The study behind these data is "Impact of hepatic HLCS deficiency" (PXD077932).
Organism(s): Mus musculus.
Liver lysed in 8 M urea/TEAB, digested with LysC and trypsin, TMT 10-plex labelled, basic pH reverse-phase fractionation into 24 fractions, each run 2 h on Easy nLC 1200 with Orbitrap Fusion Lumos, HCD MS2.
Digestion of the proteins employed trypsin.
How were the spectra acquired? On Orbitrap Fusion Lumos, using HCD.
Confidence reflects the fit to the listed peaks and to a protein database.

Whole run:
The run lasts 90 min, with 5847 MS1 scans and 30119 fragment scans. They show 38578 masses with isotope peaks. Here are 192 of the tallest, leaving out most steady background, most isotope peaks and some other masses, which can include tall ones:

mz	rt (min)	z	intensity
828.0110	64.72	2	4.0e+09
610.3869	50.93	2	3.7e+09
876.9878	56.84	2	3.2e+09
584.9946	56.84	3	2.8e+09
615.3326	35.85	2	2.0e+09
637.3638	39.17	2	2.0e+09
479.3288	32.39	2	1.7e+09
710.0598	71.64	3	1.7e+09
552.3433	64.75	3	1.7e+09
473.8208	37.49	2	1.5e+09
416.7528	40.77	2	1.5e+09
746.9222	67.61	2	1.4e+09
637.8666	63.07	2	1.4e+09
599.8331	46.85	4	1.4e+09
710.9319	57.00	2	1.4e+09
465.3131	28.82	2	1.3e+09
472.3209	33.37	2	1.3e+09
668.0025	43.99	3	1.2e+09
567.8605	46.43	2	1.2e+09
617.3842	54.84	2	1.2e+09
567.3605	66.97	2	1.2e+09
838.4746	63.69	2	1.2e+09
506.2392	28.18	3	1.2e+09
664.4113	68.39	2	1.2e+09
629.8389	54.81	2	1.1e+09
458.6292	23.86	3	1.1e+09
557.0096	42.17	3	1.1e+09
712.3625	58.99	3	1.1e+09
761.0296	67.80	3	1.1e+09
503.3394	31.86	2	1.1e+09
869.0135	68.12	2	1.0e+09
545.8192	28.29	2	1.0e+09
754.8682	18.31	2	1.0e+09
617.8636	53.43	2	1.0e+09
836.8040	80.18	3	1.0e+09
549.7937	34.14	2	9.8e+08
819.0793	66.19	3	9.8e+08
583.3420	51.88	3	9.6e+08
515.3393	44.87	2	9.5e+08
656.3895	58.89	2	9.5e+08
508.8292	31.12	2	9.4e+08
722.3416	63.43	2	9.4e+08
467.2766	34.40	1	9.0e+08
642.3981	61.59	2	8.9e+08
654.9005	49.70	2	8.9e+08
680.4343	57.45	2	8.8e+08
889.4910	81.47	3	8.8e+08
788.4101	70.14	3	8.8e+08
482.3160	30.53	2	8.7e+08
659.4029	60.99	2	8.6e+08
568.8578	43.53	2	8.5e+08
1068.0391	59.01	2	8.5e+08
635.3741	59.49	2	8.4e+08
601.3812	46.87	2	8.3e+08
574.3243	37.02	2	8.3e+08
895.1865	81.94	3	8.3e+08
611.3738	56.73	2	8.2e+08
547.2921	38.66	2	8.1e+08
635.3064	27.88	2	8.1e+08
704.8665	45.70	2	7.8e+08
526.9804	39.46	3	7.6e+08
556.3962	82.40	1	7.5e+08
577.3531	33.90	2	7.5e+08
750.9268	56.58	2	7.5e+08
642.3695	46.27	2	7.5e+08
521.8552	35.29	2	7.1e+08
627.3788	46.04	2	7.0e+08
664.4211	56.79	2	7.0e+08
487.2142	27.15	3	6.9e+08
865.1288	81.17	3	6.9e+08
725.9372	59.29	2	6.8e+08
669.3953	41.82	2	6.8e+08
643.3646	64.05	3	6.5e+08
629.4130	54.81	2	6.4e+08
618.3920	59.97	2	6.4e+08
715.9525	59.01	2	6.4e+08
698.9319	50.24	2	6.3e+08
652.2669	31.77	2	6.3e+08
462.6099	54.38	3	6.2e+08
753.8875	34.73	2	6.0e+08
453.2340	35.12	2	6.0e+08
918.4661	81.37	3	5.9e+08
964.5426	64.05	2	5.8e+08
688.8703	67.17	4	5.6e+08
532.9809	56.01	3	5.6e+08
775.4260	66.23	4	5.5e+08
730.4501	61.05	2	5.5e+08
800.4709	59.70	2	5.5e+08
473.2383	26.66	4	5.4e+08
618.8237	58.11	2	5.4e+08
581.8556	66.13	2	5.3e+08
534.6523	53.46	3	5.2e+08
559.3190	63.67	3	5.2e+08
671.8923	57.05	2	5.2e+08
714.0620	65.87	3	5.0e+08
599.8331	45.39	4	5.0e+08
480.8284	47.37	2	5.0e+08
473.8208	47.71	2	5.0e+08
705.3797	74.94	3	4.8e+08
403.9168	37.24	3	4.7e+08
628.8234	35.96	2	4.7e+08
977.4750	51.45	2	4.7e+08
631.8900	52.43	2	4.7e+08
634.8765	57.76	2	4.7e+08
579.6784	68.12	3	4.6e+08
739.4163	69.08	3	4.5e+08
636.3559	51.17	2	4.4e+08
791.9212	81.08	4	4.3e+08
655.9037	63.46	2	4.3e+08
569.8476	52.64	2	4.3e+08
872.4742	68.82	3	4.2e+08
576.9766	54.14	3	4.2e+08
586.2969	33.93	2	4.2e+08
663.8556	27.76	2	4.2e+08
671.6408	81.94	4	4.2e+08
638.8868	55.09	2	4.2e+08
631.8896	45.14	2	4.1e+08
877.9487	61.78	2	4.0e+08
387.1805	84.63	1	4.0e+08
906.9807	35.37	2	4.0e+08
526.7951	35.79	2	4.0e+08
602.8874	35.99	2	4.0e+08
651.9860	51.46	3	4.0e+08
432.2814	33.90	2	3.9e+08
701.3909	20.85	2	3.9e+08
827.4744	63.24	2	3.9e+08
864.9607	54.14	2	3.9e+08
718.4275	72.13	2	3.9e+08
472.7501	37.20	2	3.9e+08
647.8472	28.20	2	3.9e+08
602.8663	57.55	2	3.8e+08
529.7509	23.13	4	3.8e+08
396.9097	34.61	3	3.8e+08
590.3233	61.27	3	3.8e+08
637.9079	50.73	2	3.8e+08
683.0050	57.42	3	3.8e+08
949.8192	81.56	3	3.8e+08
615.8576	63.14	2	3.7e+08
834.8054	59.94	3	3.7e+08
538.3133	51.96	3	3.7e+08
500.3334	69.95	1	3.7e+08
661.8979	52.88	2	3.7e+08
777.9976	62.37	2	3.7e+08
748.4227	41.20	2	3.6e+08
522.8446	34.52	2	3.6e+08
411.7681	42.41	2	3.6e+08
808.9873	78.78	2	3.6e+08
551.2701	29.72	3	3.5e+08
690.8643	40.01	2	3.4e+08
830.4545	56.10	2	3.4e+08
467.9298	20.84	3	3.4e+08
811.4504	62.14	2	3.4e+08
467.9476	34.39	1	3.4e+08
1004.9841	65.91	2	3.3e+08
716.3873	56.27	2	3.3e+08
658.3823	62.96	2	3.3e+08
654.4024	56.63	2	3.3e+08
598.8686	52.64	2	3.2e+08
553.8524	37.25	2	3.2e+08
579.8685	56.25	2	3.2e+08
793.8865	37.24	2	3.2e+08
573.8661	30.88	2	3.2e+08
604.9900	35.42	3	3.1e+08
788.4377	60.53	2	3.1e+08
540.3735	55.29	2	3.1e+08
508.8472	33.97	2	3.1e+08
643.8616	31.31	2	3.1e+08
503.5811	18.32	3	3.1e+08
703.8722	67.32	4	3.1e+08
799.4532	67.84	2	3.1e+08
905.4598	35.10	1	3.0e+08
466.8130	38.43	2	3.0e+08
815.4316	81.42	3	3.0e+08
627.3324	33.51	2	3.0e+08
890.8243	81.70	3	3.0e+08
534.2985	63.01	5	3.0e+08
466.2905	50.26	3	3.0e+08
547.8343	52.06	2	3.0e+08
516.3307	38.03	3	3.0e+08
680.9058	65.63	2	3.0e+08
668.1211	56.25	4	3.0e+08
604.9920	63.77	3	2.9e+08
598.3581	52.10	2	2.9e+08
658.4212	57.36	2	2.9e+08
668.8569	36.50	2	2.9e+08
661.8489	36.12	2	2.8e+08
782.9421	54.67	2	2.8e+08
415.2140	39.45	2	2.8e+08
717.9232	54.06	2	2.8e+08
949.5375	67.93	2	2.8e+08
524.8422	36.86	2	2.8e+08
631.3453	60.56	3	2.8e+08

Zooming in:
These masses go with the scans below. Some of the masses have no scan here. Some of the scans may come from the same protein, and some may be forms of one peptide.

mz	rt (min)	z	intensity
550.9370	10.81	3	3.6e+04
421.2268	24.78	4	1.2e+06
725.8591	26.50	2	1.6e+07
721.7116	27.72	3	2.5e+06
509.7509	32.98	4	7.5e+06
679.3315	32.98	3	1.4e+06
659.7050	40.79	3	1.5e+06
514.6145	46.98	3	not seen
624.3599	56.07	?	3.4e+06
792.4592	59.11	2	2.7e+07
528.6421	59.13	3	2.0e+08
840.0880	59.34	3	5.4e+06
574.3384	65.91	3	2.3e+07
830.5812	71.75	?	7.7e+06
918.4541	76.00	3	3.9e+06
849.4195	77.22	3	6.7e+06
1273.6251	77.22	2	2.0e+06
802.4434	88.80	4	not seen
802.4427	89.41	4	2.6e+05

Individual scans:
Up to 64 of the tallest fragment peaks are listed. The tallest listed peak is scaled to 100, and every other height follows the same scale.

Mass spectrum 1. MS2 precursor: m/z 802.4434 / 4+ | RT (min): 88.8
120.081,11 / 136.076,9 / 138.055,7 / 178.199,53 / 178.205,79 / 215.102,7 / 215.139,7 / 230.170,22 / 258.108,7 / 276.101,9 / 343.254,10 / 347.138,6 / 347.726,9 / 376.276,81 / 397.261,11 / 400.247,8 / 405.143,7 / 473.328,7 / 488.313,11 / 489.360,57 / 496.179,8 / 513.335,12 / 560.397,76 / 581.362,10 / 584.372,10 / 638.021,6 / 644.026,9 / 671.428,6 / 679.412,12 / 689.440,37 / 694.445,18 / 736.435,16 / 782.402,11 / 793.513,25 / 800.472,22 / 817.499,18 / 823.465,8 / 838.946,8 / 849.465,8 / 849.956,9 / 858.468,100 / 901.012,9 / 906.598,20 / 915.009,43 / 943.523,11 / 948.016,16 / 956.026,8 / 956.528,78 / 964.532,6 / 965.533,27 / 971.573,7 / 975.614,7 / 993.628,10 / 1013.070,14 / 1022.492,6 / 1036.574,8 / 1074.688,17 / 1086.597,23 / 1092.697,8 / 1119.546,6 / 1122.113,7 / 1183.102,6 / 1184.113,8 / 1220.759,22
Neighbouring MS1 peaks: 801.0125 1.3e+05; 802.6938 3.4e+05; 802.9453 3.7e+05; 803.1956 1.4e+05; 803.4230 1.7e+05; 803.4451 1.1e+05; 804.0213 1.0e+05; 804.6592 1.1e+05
Top candidate: [TMT6plex]-IHTIVISVQHNEDITLEAM[Oxidation]QEALK[TMT6plex]
How sure: high, 99%
Source protein: S-adenosylmethionine synthase isoform type-1 (Mat1a, Q91X83)
Explained peaks: y1+ at 376.276, y2+ at 489.360, y3+ at 560.397, y4+ at 689.440, y5+ at 817.499, y6+ at 964.532, b1+ at 343.254, b3+ at 581.362, b4+ at 694.445, b4++ at 347.726, b5+ at 793.513, b5++ at 397.261, b6+ at 906.598, b7+ at 993.628, b8+ at 1092.697, b9+ at 1220.759, b10++ at 679.412, b11++ at 736.435, b13++ at 858.468, b14++ at 915.009, b15++ at 965.533, b15+++ at 644.026, b17++ at 1086.597, b18++ at 1122.113, y4-H2O+ at 671.428, y5-NH3+ at 800.472, y5-H2O++ at 400.247, y7-CH4SO+ at 971.573, b7-H2O+ at 975.614, b7-H2O++ at 488.313, b8-H2O+ at 1074.688, b13-H2O++ at 849.465, b13-NH3++ at 849.956, b15-H2O++ at 956.528, b16-H2O++ at 1013.070, int(TI) at 215.139, int(QE) at 258.108, int(M[Oxidation]Q) at 276.101, int(AM[Oxidation]Q) at 347.138, int(M[Oxidation]QE) at 405.143, int(HNED) at 496.179, intact tag at 230.170

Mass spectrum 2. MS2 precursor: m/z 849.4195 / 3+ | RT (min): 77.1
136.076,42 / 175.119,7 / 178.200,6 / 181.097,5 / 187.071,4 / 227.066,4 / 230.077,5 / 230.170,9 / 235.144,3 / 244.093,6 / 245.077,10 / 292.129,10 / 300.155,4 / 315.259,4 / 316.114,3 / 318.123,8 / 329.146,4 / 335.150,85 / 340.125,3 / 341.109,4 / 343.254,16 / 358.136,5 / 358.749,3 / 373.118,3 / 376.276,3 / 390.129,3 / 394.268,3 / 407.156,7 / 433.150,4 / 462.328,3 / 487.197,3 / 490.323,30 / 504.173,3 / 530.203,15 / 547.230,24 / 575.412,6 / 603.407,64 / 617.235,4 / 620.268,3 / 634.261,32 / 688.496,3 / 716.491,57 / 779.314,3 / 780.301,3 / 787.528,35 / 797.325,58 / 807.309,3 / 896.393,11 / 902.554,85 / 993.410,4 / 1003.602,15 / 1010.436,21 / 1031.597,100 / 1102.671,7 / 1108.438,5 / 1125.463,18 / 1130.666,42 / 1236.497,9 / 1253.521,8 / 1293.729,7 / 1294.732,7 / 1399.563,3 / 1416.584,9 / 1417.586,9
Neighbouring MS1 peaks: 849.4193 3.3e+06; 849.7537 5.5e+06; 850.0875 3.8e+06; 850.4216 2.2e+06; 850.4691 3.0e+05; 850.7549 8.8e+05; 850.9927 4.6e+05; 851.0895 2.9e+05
Top candidate: [TMT6plex]-LFLLADEVYQDNVYSPDC[Carbamidomethyl]R
How sure: high, 99%
Source protein: Alanine aminotransferase 2 (Gpt2, Q8BGT5)
Explained peaks: y1+ at 175.119, y2+ at 335.150, y4+ at 547.230, y5+ at 634.261, y6+ at 797.325, y7+ at 896.393, y8+ at 1010.436, y9+ at 1125.463, y10+ at 1253.521, y11+ at 1416.584, b1+ at 343.254, b2+ at 490.323, b3+ at 603.407, b4+ at 716.491, b5+ at 787.528, b6+ at 902.554, b7+ at 1031.597, b8+ at 1130.666, b9+ at 1293.729, y2-NH3+ at 318.123, y3-NH3+ at 433.150, y4-NH3+ at 530.203, y5-NH3+ at 617.235, y6-H2O+ at 779.314, y6-NH3+ at 780.301, y8-NH3+ at 993.410, y9-NH3+ at 1108.438, y10-NH3+ at 1236.497, y11-NH3+ at 1399.563, a1+ at 315.259, a2+ at 462.328, a3+ at 575.412, a4+ at 688.496, a7+ at 1003.602, a8+ at 1102.671, int(AD) at 187.071, int(DE-H2O) at 227.066, int(DN) at 230.077, int(QD) at 244.093, int(DE) at 245.077, int(YQ) at 292.129, int(LAD) at 300.155, int(ADE) at 316.114, int(DNV) at 329.146, int(QDN) at 358.136, int(PDC[Carbamidomethyl]) at 373.118, int(YQD) at 407.156, Imm-Y at 136.076, intact tag at 230.170, b9+ iso1 at 1294.732, y11+ iso1 at 1417.586

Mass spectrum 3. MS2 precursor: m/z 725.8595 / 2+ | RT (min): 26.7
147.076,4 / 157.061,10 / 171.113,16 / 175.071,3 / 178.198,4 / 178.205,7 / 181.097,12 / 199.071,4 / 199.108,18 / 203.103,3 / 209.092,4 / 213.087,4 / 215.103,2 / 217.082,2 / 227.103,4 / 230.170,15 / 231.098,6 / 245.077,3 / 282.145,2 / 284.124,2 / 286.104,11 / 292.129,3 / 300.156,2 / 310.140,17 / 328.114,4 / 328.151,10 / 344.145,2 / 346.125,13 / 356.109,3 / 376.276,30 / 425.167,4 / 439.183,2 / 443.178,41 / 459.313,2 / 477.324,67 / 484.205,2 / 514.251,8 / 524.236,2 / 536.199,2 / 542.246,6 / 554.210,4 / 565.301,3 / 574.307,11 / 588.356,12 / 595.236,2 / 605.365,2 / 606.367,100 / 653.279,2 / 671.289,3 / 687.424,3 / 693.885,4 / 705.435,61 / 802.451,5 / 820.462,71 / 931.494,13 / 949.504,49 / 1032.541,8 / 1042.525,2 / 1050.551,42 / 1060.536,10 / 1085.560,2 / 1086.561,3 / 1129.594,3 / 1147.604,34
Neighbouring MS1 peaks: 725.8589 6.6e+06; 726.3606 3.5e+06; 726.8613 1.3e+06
Top candidate: SSEPTEDVETK[TMT6plex]
How sure: high, 99%
Source protein: Trans-Golgi network integral membrane protein 1 (Tgoln1, Q62313) (or a close relative)
Explained peaks: y1+ at 376.276, y2+ at 477.324, y3+ at 606.367, y4+ at 705.435, y5+ at 820.462, y6+ at 949.504, y7+ at 1050.551, y8+ at 1147.604, y8++ at 574.307, b2+ at 175.071, y2-H2O+ at 459.313, y3-H2O+ at 588.356, y4-H2O+ at 687.424, y5-H2O+ at 802.451, y6-H2O+ at 931.494, y7-H2O+ at 1032.541, y8-H2O+ at 1129.594, y8-H2O++ at 565.301, b2-H2O+ at 157.061, b3-H2O+ at 286.104, b5-H2O+ at 484.205, a2+ at 147.076, int(PT-CO) at 171.113, int(PT-H2O) at 181.097, int(SE-H2O) at 199.071, int(PT) at 199.108, int(TE-CO) at 203.103, int(EP-H2O) at 209.092, int(TE-H2O) at 213.087, int(DV) at 215.103, int(SE) at 217.082, int(EP) at 227.103, int(TE) at 231.098, int(ED) at 245.077, int(EPT-H2O) at 310.140, int(TED-H2O) at 328.114, int(EPT) at 328.151, int(EDV) at 344.145, int(TED) at 346.125, int(PTED) at 443.178, int(PTEDV) at 542.246, int(PTEDVE) at 671.289, intact tag at 230.170

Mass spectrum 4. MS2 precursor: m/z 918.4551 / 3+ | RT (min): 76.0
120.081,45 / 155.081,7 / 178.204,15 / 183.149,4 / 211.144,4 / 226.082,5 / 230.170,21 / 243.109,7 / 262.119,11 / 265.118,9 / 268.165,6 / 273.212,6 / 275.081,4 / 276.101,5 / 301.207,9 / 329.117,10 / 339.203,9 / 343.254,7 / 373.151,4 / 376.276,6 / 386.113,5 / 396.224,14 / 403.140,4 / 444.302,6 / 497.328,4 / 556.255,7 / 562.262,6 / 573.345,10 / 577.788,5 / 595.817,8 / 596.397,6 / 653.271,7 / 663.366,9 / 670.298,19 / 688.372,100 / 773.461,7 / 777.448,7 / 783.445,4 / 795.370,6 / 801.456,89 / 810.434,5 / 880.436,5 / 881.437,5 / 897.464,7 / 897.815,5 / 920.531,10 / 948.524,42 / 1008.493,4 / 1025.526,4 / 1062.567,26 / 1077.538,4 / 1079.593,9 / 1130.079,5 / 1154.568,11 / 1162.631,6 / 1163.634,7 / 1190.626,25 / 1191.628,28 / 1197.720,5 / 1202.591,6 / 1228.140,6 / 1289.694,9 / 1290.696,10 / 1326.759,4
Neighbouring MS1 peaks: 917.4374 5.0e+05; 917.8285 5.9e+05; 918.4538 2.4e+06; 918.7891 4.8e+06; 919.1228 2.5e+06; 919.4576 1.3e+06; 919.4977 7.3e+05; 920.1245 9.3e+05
Top candidate: [TMT6plex]-LTEDLFNQVPGIQC[Carbamidomethyl]NPLQGAM[Oxidation]Y
How sure: high, 98%
Source protein: Alanine aminotransferase 2 (Gpt2, Q8BGT5)
Explained peaks: y2+ at 329.117, y7+ at 795.370, b1+ at 343.254, b2+ at 444.302, b3+ at 573.345, b4+ at 688.372, b5+ at 801.456, b6+ at 948.524, b7+ at 1062.567, b8+ at 1190.626, b9+ at 1289.694, y2-CH4SO+ at 265.118, b5-H2O+ at 783.445, a5+ at 773.461, a6+ at 920.531, a8+ at 1162.631, int(PG) at 155.081, int(PL-CO) at 183.149, int(PL) at 211.144, int(NQ) at 243.109, int(FN) at 262.119, int(PGI) at 268.165, int(C[Carbamidomethyl]N) at 275.081, int(GAM[Oxidation]) at 276.101, int(PLQ) at 339.203, int(PGIQ) at 396.224, int(QC[Carbamidomethyl]N) at 403.140, int(PGIQC[Carbamidomethyl]) at 556.255, int(PGIQC[Carbamidomethyl]N) at 670.298, Imm-F at 120.081, intact tag at 230.170, a8+ iso1 at 1163.634, b8+ iso1 at 1191.628, b9+ iso1 at 1290.696

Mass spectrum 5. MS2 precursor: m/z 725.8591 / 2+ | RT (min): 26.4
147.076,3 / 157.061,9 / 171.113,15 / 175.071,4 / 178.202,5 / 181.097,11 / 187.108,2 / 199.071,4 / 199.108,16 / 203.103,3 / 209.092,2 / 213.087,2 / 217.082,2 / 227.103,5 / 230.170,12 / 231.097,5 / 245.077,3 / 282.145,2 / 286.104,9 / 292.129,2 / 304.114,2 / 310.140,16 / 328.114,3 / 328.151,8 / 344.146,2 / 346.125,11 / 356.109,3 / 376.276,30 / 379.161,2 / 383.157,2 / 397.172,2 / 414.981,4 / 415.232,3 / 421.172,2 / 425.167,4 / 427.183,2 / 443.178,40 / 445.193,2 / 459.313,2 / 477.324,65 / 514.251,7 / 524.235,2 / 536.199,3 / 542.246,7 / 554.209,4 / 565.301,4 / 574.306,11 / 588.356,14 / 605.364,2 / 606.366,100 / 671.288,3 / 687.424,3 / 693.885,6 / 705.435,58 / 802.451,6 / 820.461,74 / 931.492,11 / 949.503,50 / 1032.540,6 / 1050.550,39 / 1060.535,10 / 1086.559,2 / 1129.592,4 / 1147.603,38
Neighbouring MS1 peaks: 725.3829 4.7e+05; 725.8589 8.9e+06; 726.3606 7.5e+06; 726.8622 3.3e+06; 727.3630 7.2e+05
Same precursor as scan 3 and at about the same time. The peaks in common include that scan's y2+, y3+, y4+, y5+, y6+, y7+, y8+ and y8++.
Top candidate: SSEPTEDVETK[TMT6plex]
How sure: high, 99%
Source protein: Trans-Golgi network integral membrane protein 1 (Tgoln1, Q62313) (or a close relative)
Explained peaks: y1+ at 376.276, y2+ at 477.324, y3+ at 606.366, y4+ at 705.435, y5+ at 820.461, y6+ at 949.503, y7+ at 1050.550, y8+ at 1147.603, y8++ at 574.306, b2+ at 175.071, b3+ at 304.114, y2-H2O+ at 459.313, y3-H2O+ at 588.356, y4-H2O+ at 687.424, y5-H2O+ at 802.451, y6-H2O+ at 931.492, y7-H2O+ at 1032.540, y8-H2O+ at 1129.592, y8-H2O++ at 565.301, b2-H2O+ at 157.061, b3-H2O+ at 286.104, b4-H2O+ at 383.157, a2+ at 147.076, int(PT-CO) at 171.113, int(PT-H2O) at 181.097, int(SE-H2O) at 199.071, int(PT) at 199.108, int(TE-CO) at 203.103, int(EP-H2O) at 209.092, int(TE-H2O) at 213.087, int(SE) at 217.082, int(EP) at 227.103, int(TE) at 231.097, int(ED) at 245.077, int(EPT-H2O) at 310.140, int(TED-H2O) at 328.114, int(EPT) at 328.151, int(EDV) at 344.146, int(TED) at 346.125, int(PTED) at 443.178, int(TEDV) at 445.193, int(PTEDV) at 542.246, int(PTEDVE) at 671.288, intact tag at 230.170

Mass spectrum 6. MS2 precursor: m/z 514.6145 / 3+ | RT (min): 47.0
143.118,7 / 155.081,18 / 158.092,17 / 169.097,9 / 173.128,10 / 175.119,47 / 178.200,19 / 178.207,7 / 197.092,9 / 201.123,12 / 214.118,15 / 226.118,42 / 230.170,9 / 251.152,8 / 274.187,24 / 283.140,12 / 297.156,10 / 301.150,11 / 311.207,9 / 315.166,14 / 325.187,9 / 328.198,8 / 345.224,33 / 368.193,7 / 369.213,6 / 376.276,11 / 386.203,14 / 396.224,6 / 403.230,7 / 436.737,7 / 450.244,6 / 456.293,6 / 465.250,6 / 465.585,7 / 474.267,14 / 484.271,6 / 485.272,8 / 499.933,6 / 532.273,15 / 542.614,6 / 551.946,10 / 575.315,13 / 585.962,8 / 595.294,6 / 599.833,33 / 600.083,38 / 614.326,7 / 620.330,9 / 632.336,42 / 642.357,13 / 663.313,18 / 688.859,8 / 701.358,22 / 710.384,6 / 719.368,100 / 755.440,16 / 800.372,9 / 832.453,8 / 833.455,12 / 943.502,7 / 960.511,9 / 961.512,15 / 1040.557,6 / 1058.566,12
Top candidate: VNSLAPGAISGTEGLR
How sure: high, 99%
Source protein: Peroxisomal 2,4-dienoyl-CoA reductase [(3E)-enoyl-CoA-producing] (Decr2, Q9WV68)
Explained peaks: y1+ at 175.119, y3+ at 345.224, y4+ at 474.267, y5+ at 575.315, y6+ at 632.336, y7+ at 719.368, y8+ at 832.453, y10+ at 960.511, b2+ at 214.118, b3+ at 301.150, b5+ at 485.272, b8+ at 710.384, y1-NH3+ at 158.092, y3-NH3+ at 328.198, y6-H2O+ at 614.326, y7-H2O+ at 701.358, b2-NH3+ at 197.092, b3-H2O+ at 283.140, b4-H2O+ at 396.224, int(PG) at 155.081, int(AP) at 169.097, int(SL-CO) at 173.128, int(SL) at 201.123, int(APG) at 226.118, int(APGA) at 297.156, int(NSL) at 315.166, int(SLAP) at 369.213, int(NSLA) at 386.203

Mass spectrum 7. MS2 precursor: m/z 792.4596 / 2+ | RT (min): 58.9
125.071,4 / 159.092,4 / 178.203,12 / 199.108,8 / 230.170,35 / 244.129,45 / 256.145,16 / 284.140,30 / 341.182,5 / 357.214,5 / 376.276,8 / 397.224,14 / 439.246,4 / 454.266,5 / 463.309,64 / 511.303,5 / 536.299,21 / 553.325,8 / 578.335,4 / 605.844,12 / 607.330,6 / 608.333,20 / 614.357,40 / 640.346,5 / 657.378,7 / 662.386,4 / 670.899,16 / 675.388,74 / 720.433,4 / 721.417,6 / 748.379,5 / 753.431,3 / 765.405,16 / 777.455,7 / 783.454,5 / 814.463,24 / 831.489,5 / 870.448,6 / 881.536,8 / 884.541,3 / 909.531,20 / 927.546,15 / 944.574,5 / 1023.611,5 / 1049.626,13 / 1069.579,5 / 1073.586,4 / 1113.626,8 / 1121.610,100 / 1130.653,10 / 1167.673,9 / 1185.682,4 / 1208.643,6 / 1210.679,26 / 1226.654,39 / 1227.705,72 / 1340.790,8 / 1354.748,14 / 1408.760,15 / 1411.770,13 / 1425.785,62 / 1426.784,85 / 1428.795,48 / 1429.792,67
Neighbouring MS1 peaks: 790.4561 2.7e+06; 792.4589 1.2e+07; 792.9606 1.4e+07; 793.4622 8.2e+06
Top candidate: SGVLPWLRPDSK[TMT6plex]
How sure: high, 99%
Source protein: S-adenosylmethionine synthase isoform type-1 (Mat1a, Q91X83)
Explained peaks: y1+ at 376.276, y2+ at 463.309, y3+ at 578.335, y4+ at 675.388, y5+ at 831.489, y6+ at 944.574, y7+ at 1130.653, y8+ at 1227.705, y8++ at 614.357, y9+ at 1340.790, y9++ at 670.899, y10++ at 720.433, b3+ at 244.129, b4+ at 357.214, b5+ at 454.266, b6+ at 640.346, b7+ at 753.431, b8+ at 909.531, b10+ at 1121.610, b11+ at 1208.643, y4-H2O+ at 657.378, y5-NH3+ at 814.463, y6-NH3+ at 927.546, y7-NH3+ at 1113.626, y8-NH3+ at 1210.679, y8-NH3++ at 605.844, y9-NH3++ at 662.386, a8+ at 881.536, p-H2O++ at 783.454, int(PW-CO) at 256.145, int(PW) at 284.140, int(LPW) at 397.224, int(PWLR) at 553.325, int(PWLRPD) at 765.405, Imm-W at 159.092, intact tag at 230.170

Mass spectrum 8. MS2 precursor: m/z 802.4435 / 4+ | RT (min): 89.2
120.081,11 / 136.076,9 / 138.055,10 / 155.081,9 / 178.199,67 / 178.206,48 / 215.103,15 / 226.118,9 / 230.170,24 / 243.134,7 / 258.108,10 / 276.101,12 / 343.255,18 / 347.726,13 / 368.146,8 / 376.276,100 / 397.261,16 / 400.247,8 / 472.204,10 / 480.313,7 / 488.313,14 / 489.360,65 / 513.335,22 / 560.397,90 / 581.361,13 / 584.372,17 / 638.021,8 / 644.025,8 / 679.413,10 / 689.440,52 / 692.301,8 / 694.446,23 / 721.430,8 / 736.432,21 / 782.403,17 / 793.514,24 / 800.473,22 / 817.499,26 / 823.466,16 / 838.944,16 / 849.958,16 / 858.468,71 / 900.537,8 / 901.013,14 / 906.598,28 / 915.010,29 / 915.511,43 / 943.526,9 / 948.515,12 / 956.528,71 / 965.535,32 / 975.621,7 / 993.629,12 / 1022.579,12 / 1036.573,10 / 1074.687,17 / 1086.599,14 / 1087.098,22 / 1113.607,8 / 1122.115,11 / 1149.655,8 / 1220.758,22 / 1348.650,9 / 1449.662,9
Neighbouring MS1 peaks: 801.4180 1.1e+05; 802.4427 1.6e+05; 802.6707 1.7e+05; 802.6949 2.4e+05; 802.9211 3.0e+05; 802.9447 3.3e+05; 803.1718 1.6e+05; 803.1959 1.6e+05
The same precursor as scan 1 and at about the same time. Recurring here: scan 1's b15+++, b17++, b18++, y1+, y2+, y3+, y4+ and y5+.
Top candidate: [TMT6plex]-IHTIVISVQHNEDITLEAM[Oxidation]QEALK[TMT6plex]
How sure: high, 99%
Source protein: S-adenosylmethionine synthase isoform type-1 (Mat1a, Q91X83)
Explained peaks: y1+ at 376.276, y2+ at 489.360, y3+ at 560.397, y4+ at 689.440, y5+ at 817.499, b1+ at 343.255, b2+ at 480.313, b3+ at 581.361, b4+ at 694.446, b4++ at 347.726, b5+ at 793.514, b5++ at 397.261, b6+ at 906.598, b7+ at 993.629, b9+ at 1220.758, b10++ at 679.413, b11++ at 736.432, b13++ at 858.468, b14++ at 915.010, b15++ at 965.535, b15+++ at 644.025, b17++ at 1086.599, b18++ at 1122.115, y5-NH3+ at 800.473, y5-H2O++ at 400.247, y6-CH4SO+ at 900.537, b7-H2O+ at 975.621, b7-H2O++ at 488.313, b8-H2O+ at 1074.687, b13-NH3++ at 849.958, b15-H2O++ at 956.528, b18-NH3++ at 1113.607, int(LE) at 243.134, int(QE) at 258.108, int(M[Oxidation]Q) at 276.101, int(NEDI) at 472.204, intact tag at 230.170, b14++ iso1 at 915.511, b17++ iso1 at 1087.098

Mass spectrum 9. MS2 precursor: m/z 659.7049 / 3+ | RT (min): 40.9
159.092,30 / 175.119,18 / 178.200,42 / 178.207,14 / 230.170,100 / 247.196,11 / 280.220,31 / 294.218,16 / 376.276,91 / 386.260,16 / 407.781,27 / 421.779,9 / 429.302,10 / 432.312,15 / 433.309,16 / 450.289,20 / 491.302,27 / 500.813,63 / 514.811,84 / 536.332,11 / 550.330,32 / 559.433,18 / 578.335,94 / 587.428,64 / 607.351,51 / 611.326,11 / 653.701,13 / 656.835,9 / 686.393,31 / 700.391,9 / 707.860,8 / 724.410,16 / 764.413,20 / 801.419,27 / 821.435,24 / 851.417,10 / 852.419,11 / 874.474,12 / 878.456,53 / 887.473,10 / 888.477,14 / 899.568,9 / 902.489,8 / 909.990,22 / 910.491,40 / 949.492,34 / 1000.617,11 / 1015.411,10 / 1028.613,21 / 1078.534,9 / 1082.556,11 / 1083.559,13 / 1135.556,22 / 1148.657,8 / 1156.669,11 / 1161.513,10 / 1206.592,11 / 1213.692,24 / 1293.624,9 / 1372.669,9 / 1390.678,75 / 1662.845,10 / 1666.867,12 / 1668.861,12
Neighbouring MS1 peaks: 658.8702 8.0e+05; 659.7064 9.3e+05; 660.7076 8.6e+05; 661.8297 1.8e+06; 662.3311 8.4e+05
Top candidate: [TMT6plex]-K[TMT6plex]PSAGEAGGWSDK[TMT6plex]
How sure: high, 99%
Source protein: CD99 antigen-like protein 2 (Cd99l2, Q8BIF0)
Explained peaks: y1+ at 376.276, y2+ at 491.302, y3+ at 578.335, y4+ at 764.413, y5+ at 821.435, y6+ at 878.456, y7+ at 949.492, y8+ at 1078.534, y9+ at 1135.556, y10+ at 1206.592, y11+ at 1293.624, y12+ at 1390.678, b1+ at 587.428, b1++ at 294.218, b3++ at 386.260, b4++ at 421.779, b5+ at 899.568, b5++ at 450.289, b6+ at 1028.613, b6++ at 514.811, b7++ at 550.330, b8+ at 1156.669, b9+ at 1213.692, b9++ at 607.351, b10++ at 700.391, b12++ at 801.419, y12-H2O+ at 1372.669, a1+ at 559.433, a6+ at 1000.617, p-H2O+++ at 653.701, Imm-W at 159.092, intact tag at 230.170

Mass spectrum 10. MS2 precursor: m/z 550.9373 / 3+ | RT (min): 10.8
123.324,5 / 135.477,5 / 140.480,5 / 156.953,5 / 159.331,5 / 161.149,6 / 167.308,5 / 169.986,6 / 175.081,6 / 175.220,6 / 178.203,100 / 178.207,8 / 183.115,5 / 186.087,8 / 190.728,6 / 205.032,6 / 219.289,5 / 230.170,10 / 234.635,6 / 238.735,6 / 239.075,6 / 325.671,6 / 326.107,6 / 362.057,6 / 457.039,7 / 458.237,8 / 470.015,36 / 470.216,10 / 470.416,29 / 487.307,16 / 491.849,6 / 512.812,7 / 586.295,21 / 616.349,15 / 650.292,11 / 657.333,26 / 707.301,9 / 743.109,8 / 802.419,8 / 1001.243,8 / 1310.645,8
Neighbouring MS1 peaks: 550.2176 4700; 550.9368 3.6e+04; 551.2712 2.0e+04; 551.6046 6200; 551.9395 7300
Top candidate: K[TMT6plex]EEEGQAGAAEM[Oxidation]R
How sure: medium, 65%
Source protein: CDK5 regulatory subunit-associated protein 3 (Cdk5rap3, Q99LM2), if the peptide is right
Explained peaks: y6+ at 650.292, b2+ at 487.307, b3+ at 616.349, b5+ at 802.419, y4-CH4SO+ at 458.237, y6-CH4SO+ at 586.295, y7-CH4SO+ at 657.333, intact tag at 230.170

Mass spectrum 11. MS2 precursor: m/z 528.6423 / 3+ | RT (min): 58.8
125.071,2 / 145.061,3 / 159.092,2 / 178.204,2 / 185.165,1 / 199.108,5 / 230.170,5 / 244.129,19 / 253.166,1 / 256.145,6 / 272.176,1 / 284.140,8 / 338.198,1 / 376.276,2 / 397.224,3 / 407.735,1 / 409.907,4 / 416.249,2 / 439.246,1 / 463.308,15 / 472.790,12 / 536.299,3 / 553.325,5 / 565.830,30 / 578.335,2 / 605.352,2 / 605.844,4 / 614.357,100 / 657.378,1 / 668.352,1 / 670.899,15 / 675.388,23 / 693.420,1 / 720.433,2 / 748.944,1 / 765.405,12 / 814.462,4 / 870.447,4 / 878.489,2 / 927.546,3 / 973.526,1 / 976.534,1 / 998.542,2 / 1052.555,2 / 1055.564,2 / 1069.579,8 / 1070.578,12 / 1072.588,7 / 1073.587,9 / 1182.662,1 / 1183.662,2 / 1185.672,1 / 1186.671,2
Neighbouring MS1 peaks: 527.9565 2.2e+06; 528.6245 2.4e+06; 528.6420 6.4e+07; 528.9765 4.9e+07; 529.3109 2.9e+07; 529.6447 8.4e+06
The same neutral mass as scan 7, at another charge and at about the same time. Shared peaks include scan 7's b3+, y1+, y2+, y3+, y4+, y8++, y9++ and y10++.
Top candidate: SGVLPWLRPDSK[TMT6plex]
How sure: high, 99%
Source protein: S-adenosylmethionine synthase isoform type-1 (Mat1a, Q91X83)
Explained peaks: y1+ at 376.276, y2+ at 463.308, y3+ at 578.335, y4+ at 675.388, y4++ at 338.198, y5++ at 416.249, y6++ at 472.790, y7++ at 565.830, y8++ at 614.357, y9++ at 670.899, y10++ at 720.433, y11++ at 748.944, b2+ at 145.061, b3+ at 244.129, y4-H2O+ at 657.378, y5-NH3+ at 814.462, y5-NH3++ at 407.735, y6-NH3+ at 927.546, y8-H2O++ at 605.352, y8-NH3++ at 605.844, int(PW-CO) at 256.145, int(PW) at 284.140, int(LPW) at 397.224, int(PWLR) at 553.325, int(PWLRPD) at 765.405, Imm-W at 159.092, intact tag at 230.170

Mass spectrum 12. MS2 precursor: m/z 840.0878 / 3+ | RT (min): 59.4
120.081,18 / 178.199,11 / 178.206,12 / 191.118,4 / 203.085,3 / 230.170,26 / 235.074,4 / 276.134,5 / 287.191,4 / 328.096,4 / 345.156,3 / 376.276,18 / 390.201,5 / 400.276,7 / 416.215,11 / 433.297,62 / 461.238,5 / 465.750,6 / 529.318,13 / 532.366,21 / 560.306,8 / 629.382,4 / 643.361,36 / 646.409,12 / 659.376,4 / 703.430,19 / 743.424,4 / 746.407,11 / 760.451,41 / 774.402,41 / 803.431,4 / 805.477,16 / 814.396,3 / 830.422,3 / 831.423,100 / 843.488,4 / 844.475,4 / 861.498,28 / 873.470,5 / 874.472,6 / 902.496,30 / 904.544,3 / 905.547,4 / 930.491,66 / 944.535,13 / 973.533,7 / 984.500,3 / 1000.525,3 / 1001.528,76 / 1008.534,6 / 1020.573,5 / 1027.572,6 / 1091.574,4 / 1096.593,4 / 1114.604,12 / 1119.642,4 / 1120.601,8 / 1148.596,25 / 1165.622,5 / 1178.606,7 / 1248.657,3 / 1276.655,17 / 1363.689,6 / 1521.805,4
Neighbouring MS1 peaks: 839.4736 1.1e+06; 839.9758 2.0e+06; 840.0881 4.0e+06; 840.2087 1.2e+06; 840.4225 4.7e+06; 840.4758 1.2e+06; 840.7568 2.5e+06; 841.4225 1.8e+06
Top candidate: [TMT6plex]-GLENMGVAFQSM[Oxidation]M[Oxidation]TGGNVGK[TMT6plex]
How sure: high, 99%
Source protein: Prostaglandin reductase 2 (Ptgr2, Q8VDQ1)
Explained peaks: y1+ at 376.276, y2+ at 433.297, y3+ at 532.366, y4+ at 646.409, y5+ at 703.430, y6+ at 760.451, y7+ at 861.498, y8+ at 1008.534, b1+ at 287.191, b2+ at 400.276, b3+ at 529.318, b4+ at 643.361, b5+ at 774.402, b6+ at 831.423, b7+ at 930.491, b8+ at 1001.528, b9+ at 1148.596, b10+ at 1276.655, b11+ at 1363.689, y4-NH3+ at 629.382, y6-NH3+ at 743.424, y7-H2O+ at 843.488, y7-NH3+ at 844.475, y8-CH4SO+ at 944.535, y9-CH4SO+ at 1091.574, y10-CH4SO+ at 1178.606, b6-NH3+ at 814.396, b8-NH3+ at 984.500, a5+ at 746.407, a6+ at 803.431, a7+ at 902.496, a8+ at 973.533, a9+ at 1120.601, a10+ at 1248.657, int(SM[Oxidation]) at 235.074, int(FQ) at 276.134, Imm-F at 120.081, intact tag at 230.170
Likely also present: [TMT6plex]-C[Carbamidomethyl]AVVDVPFGGAK[TMT6plex]/2 at m/z 839.47, with b2+ at 461.238, b3+ at 560.306, b4+ at 659.376, y6+ at 805.477, b6+ at 873.470, y7+ at 904.544

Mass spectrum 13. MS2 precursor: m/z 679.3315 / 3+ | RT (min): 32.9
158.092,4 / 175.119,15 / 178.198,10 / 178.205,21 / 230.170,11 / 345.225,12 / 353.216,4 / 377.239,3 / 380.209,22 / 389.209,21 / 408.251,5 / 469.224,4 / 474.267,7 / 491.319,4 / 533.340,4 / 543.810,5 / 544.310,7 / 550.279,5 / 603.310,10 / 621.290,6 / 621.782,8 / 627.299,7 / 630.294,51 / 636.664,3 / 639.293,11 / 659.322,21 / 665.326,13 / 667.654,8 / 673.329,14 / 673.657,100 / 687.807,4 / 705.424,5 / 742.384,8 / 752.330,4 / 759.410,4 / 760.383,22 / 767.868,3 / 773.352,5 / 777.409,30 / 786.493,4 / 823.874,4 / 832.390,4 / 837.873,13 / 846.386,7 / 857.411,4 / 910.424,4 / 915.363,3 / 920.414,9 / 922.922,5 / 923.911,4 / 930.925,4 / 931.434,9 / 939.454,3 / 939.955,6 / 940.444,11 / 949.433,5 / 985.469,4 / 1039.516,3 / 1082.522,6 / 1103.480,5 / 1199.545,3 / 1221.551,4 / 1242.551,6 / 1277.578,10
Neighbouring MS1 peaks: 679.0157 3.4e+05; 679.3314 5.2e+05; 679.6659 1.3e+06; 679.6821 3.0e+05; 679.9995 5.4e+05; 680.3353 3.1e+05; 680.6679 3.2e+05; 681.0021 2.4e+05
Top candidate: [TMT6plex]-FREDC[Carbamidomethyl]PQDREELGR
How sure: high, 99%
Source protein: FAD-linked sulfhydryl oxidase ALR (Gfer, P56213)
Explained peaks: y1+ at 175.119, y3+ at 345.225, y4+ at 474.267, y5+ at 603.310, y6+ at 759.410, y6++ at 380.209, y9++ at 550.279, y10++ at 630.294, y11++ at 687.807, y12++ at 752.330, b1+ at 377.239, b2+ at 533.340, b4+ at 777.409, b4++ at 389.209, b5++ at 469.224, b8+ at 1277.578, b8++ at 639.293, b11++ at 846.386, b13++ at 931.434, y1-NH3+ at 158.092, y6-NH3+ at 742.384, y7-NH3+ at 857.411, y8-NH3+ at 985.469, y9-NH3+ at 1082.522, y10-NH3+ at 1242.551, y10-H2O++ at 621.290, y10-NH3++ at 621.782, b4-NH3+ at 760.383, b5-NH3+ at 920.414, b10-NH3++ at 773.352, b11-NH3++ at 837.873, b13-NH3++ at 922.922, p-H2O+++ at 673.329, p-NH3+++ at 673.657, intact tag at 230.170

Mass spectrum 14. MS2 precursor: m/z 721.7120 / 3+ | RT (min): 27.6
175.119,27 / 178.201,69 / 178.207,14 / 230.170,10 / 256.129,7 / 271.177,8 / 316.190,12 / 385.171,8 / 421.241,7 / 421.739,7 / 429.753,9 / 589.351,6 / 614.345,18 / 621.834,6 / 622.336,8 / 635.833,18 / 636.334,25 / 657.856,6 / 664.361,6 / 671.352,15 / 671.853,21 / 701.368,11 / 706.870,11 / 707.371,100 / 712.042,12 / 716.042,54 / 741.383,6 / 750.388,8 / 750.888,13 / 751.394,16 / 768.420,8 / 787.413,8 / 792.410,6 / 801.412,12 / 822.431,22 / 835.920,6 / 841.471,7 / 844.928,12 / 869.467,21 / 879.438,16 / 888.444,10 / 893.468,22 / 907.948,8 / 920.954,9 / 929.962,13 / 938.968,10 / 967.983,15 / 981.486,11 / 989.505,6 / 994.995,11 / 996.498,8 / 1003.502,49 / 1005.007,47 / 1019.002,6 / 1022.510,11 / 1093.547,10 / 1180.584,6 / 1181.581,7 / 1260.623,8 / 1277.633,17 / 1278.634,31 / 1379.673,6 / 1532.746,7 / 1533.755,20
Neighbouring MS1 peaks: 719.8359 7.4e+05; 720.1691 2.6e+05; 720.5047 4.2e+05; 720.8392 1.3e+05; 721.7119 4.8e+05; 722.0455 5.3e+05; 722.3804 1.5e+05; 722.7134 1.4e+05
Top candidate: [TMT6plex]-GTSRPGTPSAEAASTSSTLR
How sure: high, 99%
Source protein: General transcription factor IIF subunit 1 (Gtf2f1, Q3THK3)
Explained peaks: y1+ at 175.119, y6+ at 664.361, y7+ at 751.394, y8+ at 822.431, y9+ at 893.468, y10+ at 1022.510, y11+ at 1093.547, y12+ at 1180.584, y13+ at 1277.633, y16+ at 1532.746, y17++ at 844.928, y18++ at 888.444, y19++ at 938.968, b4++ at 316.190, b11++ at 635.833, b12++ at 671.352, b13++ at 706.870, b14++ at 750.388, y2-NH3+ at 271.177, b4-NH3+ at 614.345, b6-NH3+ at 768.420, b7-NH3+ at 869.467, b14-H2O++ at 741.383, b16-NH3++ at 835.920, p-NH3+++ at 716.042, int(PGT) at 256.129, int(PSAE) at 385.171, intact tag at 230.170, b11++ iso1 at 636.334, b12++ iso1 at 671.853, b14++ iso1 at 750.888, y12+ iso1 at 1181.581

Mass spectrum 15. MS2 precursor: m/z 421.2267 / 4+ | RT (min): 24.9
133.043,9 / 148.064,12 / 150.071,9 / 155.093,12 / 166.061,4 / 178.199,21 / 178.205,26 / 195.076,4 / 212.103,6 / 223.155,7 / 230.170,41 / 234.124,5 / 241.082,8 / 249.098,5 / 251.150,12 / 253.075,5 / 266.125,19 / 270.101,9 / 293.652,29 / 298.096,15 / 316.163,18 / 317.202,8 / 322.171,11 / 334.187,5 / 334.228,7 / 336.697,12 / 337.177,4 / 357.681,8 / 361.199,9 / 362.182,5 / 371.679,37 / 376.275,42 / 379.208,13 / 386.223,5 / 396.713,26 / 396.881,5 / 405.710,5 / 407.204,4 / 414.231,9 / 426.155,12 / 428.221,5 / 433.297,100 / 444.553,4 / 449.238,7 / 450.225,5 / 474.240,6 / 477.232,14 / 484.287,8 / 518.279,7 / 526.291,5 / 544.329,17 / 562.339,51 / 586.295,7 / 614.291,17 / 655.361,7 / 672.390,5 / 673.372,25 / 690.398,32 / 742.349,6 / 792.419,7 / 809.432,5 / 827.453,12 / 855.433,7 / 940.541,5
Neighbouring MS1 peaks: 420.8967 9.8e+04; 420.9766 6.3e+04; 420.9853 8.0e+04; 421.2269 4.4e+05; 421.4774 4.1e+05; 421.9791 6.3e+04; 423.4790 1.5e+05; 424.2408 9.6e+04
Top candidate: none found

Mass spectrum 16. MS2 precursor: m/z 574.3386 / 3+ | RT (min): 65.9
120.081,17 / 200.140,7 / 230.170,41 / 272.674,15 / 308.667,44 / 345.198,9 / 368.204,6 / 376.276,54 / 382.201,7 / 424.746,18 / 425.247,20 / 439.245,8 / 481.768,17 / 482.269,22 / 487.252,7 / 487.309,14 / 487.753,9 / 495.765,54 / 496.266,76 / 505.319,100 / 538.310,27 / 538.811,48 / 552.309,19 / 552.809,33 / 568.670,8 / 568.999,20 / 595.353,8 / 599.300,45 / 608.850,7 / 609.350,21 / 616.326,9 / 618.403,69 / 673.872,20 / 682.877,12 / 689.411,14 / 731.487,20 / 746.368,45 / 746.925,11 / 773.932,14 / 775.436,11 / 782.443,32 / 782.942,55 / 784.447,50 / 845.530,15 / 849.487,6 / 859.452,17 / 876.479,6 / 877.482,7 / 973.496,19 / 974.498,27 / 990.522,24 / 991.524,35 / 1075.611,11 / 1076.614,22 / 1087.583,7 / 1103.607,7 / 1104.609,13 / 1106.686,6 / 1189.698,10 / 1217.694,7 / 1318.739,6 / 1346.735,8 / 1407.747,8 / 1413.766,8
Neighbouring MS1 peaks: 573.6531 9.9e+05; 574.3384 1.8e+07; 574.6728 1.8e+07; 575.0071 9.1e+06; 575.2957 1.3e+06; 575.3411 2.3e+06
Top candidate: [TMT6plex]-DRDFLNLLEK[TMT6plex]
How sure: high, 99%
Source protein: Cytochrome P450 2C54 (Cyp2c54, Q6XVG2)
Explained peaks: y1+ at 376.276, y2+ at 505.319, y3+ at 618.403, y4+ at 731.487, y5+ at 845.530, b1+ at 345.198, b3+ at 616.326, b3++ at 308.667, b4++ at 382.201, b5+ at 876.479, b6+ at 990.522, b6++ at 495.765, b7+ at 1103.607, b7++ at 552.309, b8++ at 608.850, y2-H2O+ at 487.309, b3-NH3+ at 599.300, b4-NH3+ at 746.368, b5-NH3+ at 859.452, b6-NH3+ at 973.496, b6-NH3++ at 487.252, a7+ at 1075.611, Imm-F at 120.081, intact tag at 230.170

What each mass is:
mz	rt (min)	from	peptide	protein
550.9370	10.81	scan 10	K[TMT6plex]EEEGQAGAAEM[Oxidation]R (uncertain)	Cdk5rap3, if the peptide is right
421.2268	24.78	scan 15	no label	-
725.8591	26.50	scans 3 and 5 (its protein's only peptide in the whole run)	SSEPTEDVETK[TMT6plex]	Tgoln1 (or a close relative) (rests on one peptide)
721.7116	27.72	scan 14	[TMT6plex]-GTSRPGTPSAEAASTSSTLR	Gtf2f1
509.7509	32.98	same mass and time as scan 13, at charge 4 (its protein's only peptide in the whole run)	[TMT6plex]-FREDC[Carbamidomethyl]PQDREELGR	Gfer (rests on one peptide)
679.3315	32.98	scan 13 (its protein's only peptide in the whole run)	[TMT6plex]-FREDC[Carbamidomethyl]PQDREELGR	Gfer (rests on one peptide)
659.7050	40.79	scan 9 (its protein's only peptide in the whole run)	[TMT6plex]-K[TMT6plex]PSAGEAGGWSDK[TMT6plex]	Cd99l2 (rests on one peptide)
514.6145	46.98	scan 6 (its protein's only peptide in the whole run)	VNSLAPGAISGTEGLR	Decr2 (rests on one peptide)
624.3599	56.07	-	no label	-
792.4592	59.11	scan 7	SGVLPWLRPDSK[TMT6plex]	Mat1a
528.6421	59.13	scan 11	SGVLPWLRPDSK[TMT6plex]	Mat1a
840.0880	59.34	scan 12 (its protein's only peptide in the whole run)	[TMT6plex]-GLENMGVAFQSM[Oxidation]M[Oxidation]TGGNVGK[TMT6plex]	Ptgr2 (rests on one peptide)
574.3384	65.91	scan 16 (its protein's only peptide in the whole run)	[TMT6plex]-DRDFLNLLEK[TMT6plex]	Cyp2c54 (rests on one peptide)
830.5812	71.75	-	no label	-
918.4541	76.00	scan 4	[TMT6plex]-LTEDLFNQVPGIQC[Carbamidomethyl]NPLQGAM[Oxidation]Y	Gpt2
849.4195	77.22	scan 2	[TMT6plex]-LFLLADEVYQDNVYSPDC[Carbamidomethyl]R	Gpt2
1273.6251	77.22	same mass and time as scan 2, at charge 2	[TMT6plex]-LFLLADEVYQDNVYSPDC[Carbamidomethyl]R	Gpt2
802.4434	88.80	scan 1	[TMT6plex]-IHTIVISVQHNEDITLEAM[Oxidation]QEALK[TMT6plex]	Mat1a
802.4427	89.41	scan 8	[TMT6plex]-IHTIVISVQHNEDITLEAM[Oxidation]QEALK[TMT6plex]	Mat1a

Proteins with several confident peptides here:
- Scans 1, 7, 8 and 11: 2 peptides of S-adenosylmethionine synthase isoform type-1 (Mat1a, Q91X83). These scans cover residues 171-182 and 201-224 of its 396 residues.
- Scans 2 and 4: 2 peptides of Alanine aminotransferase 2 (Gpt2, Q8BGT5). These scans cover residues 293-311 and 418-439 of its 522 residues.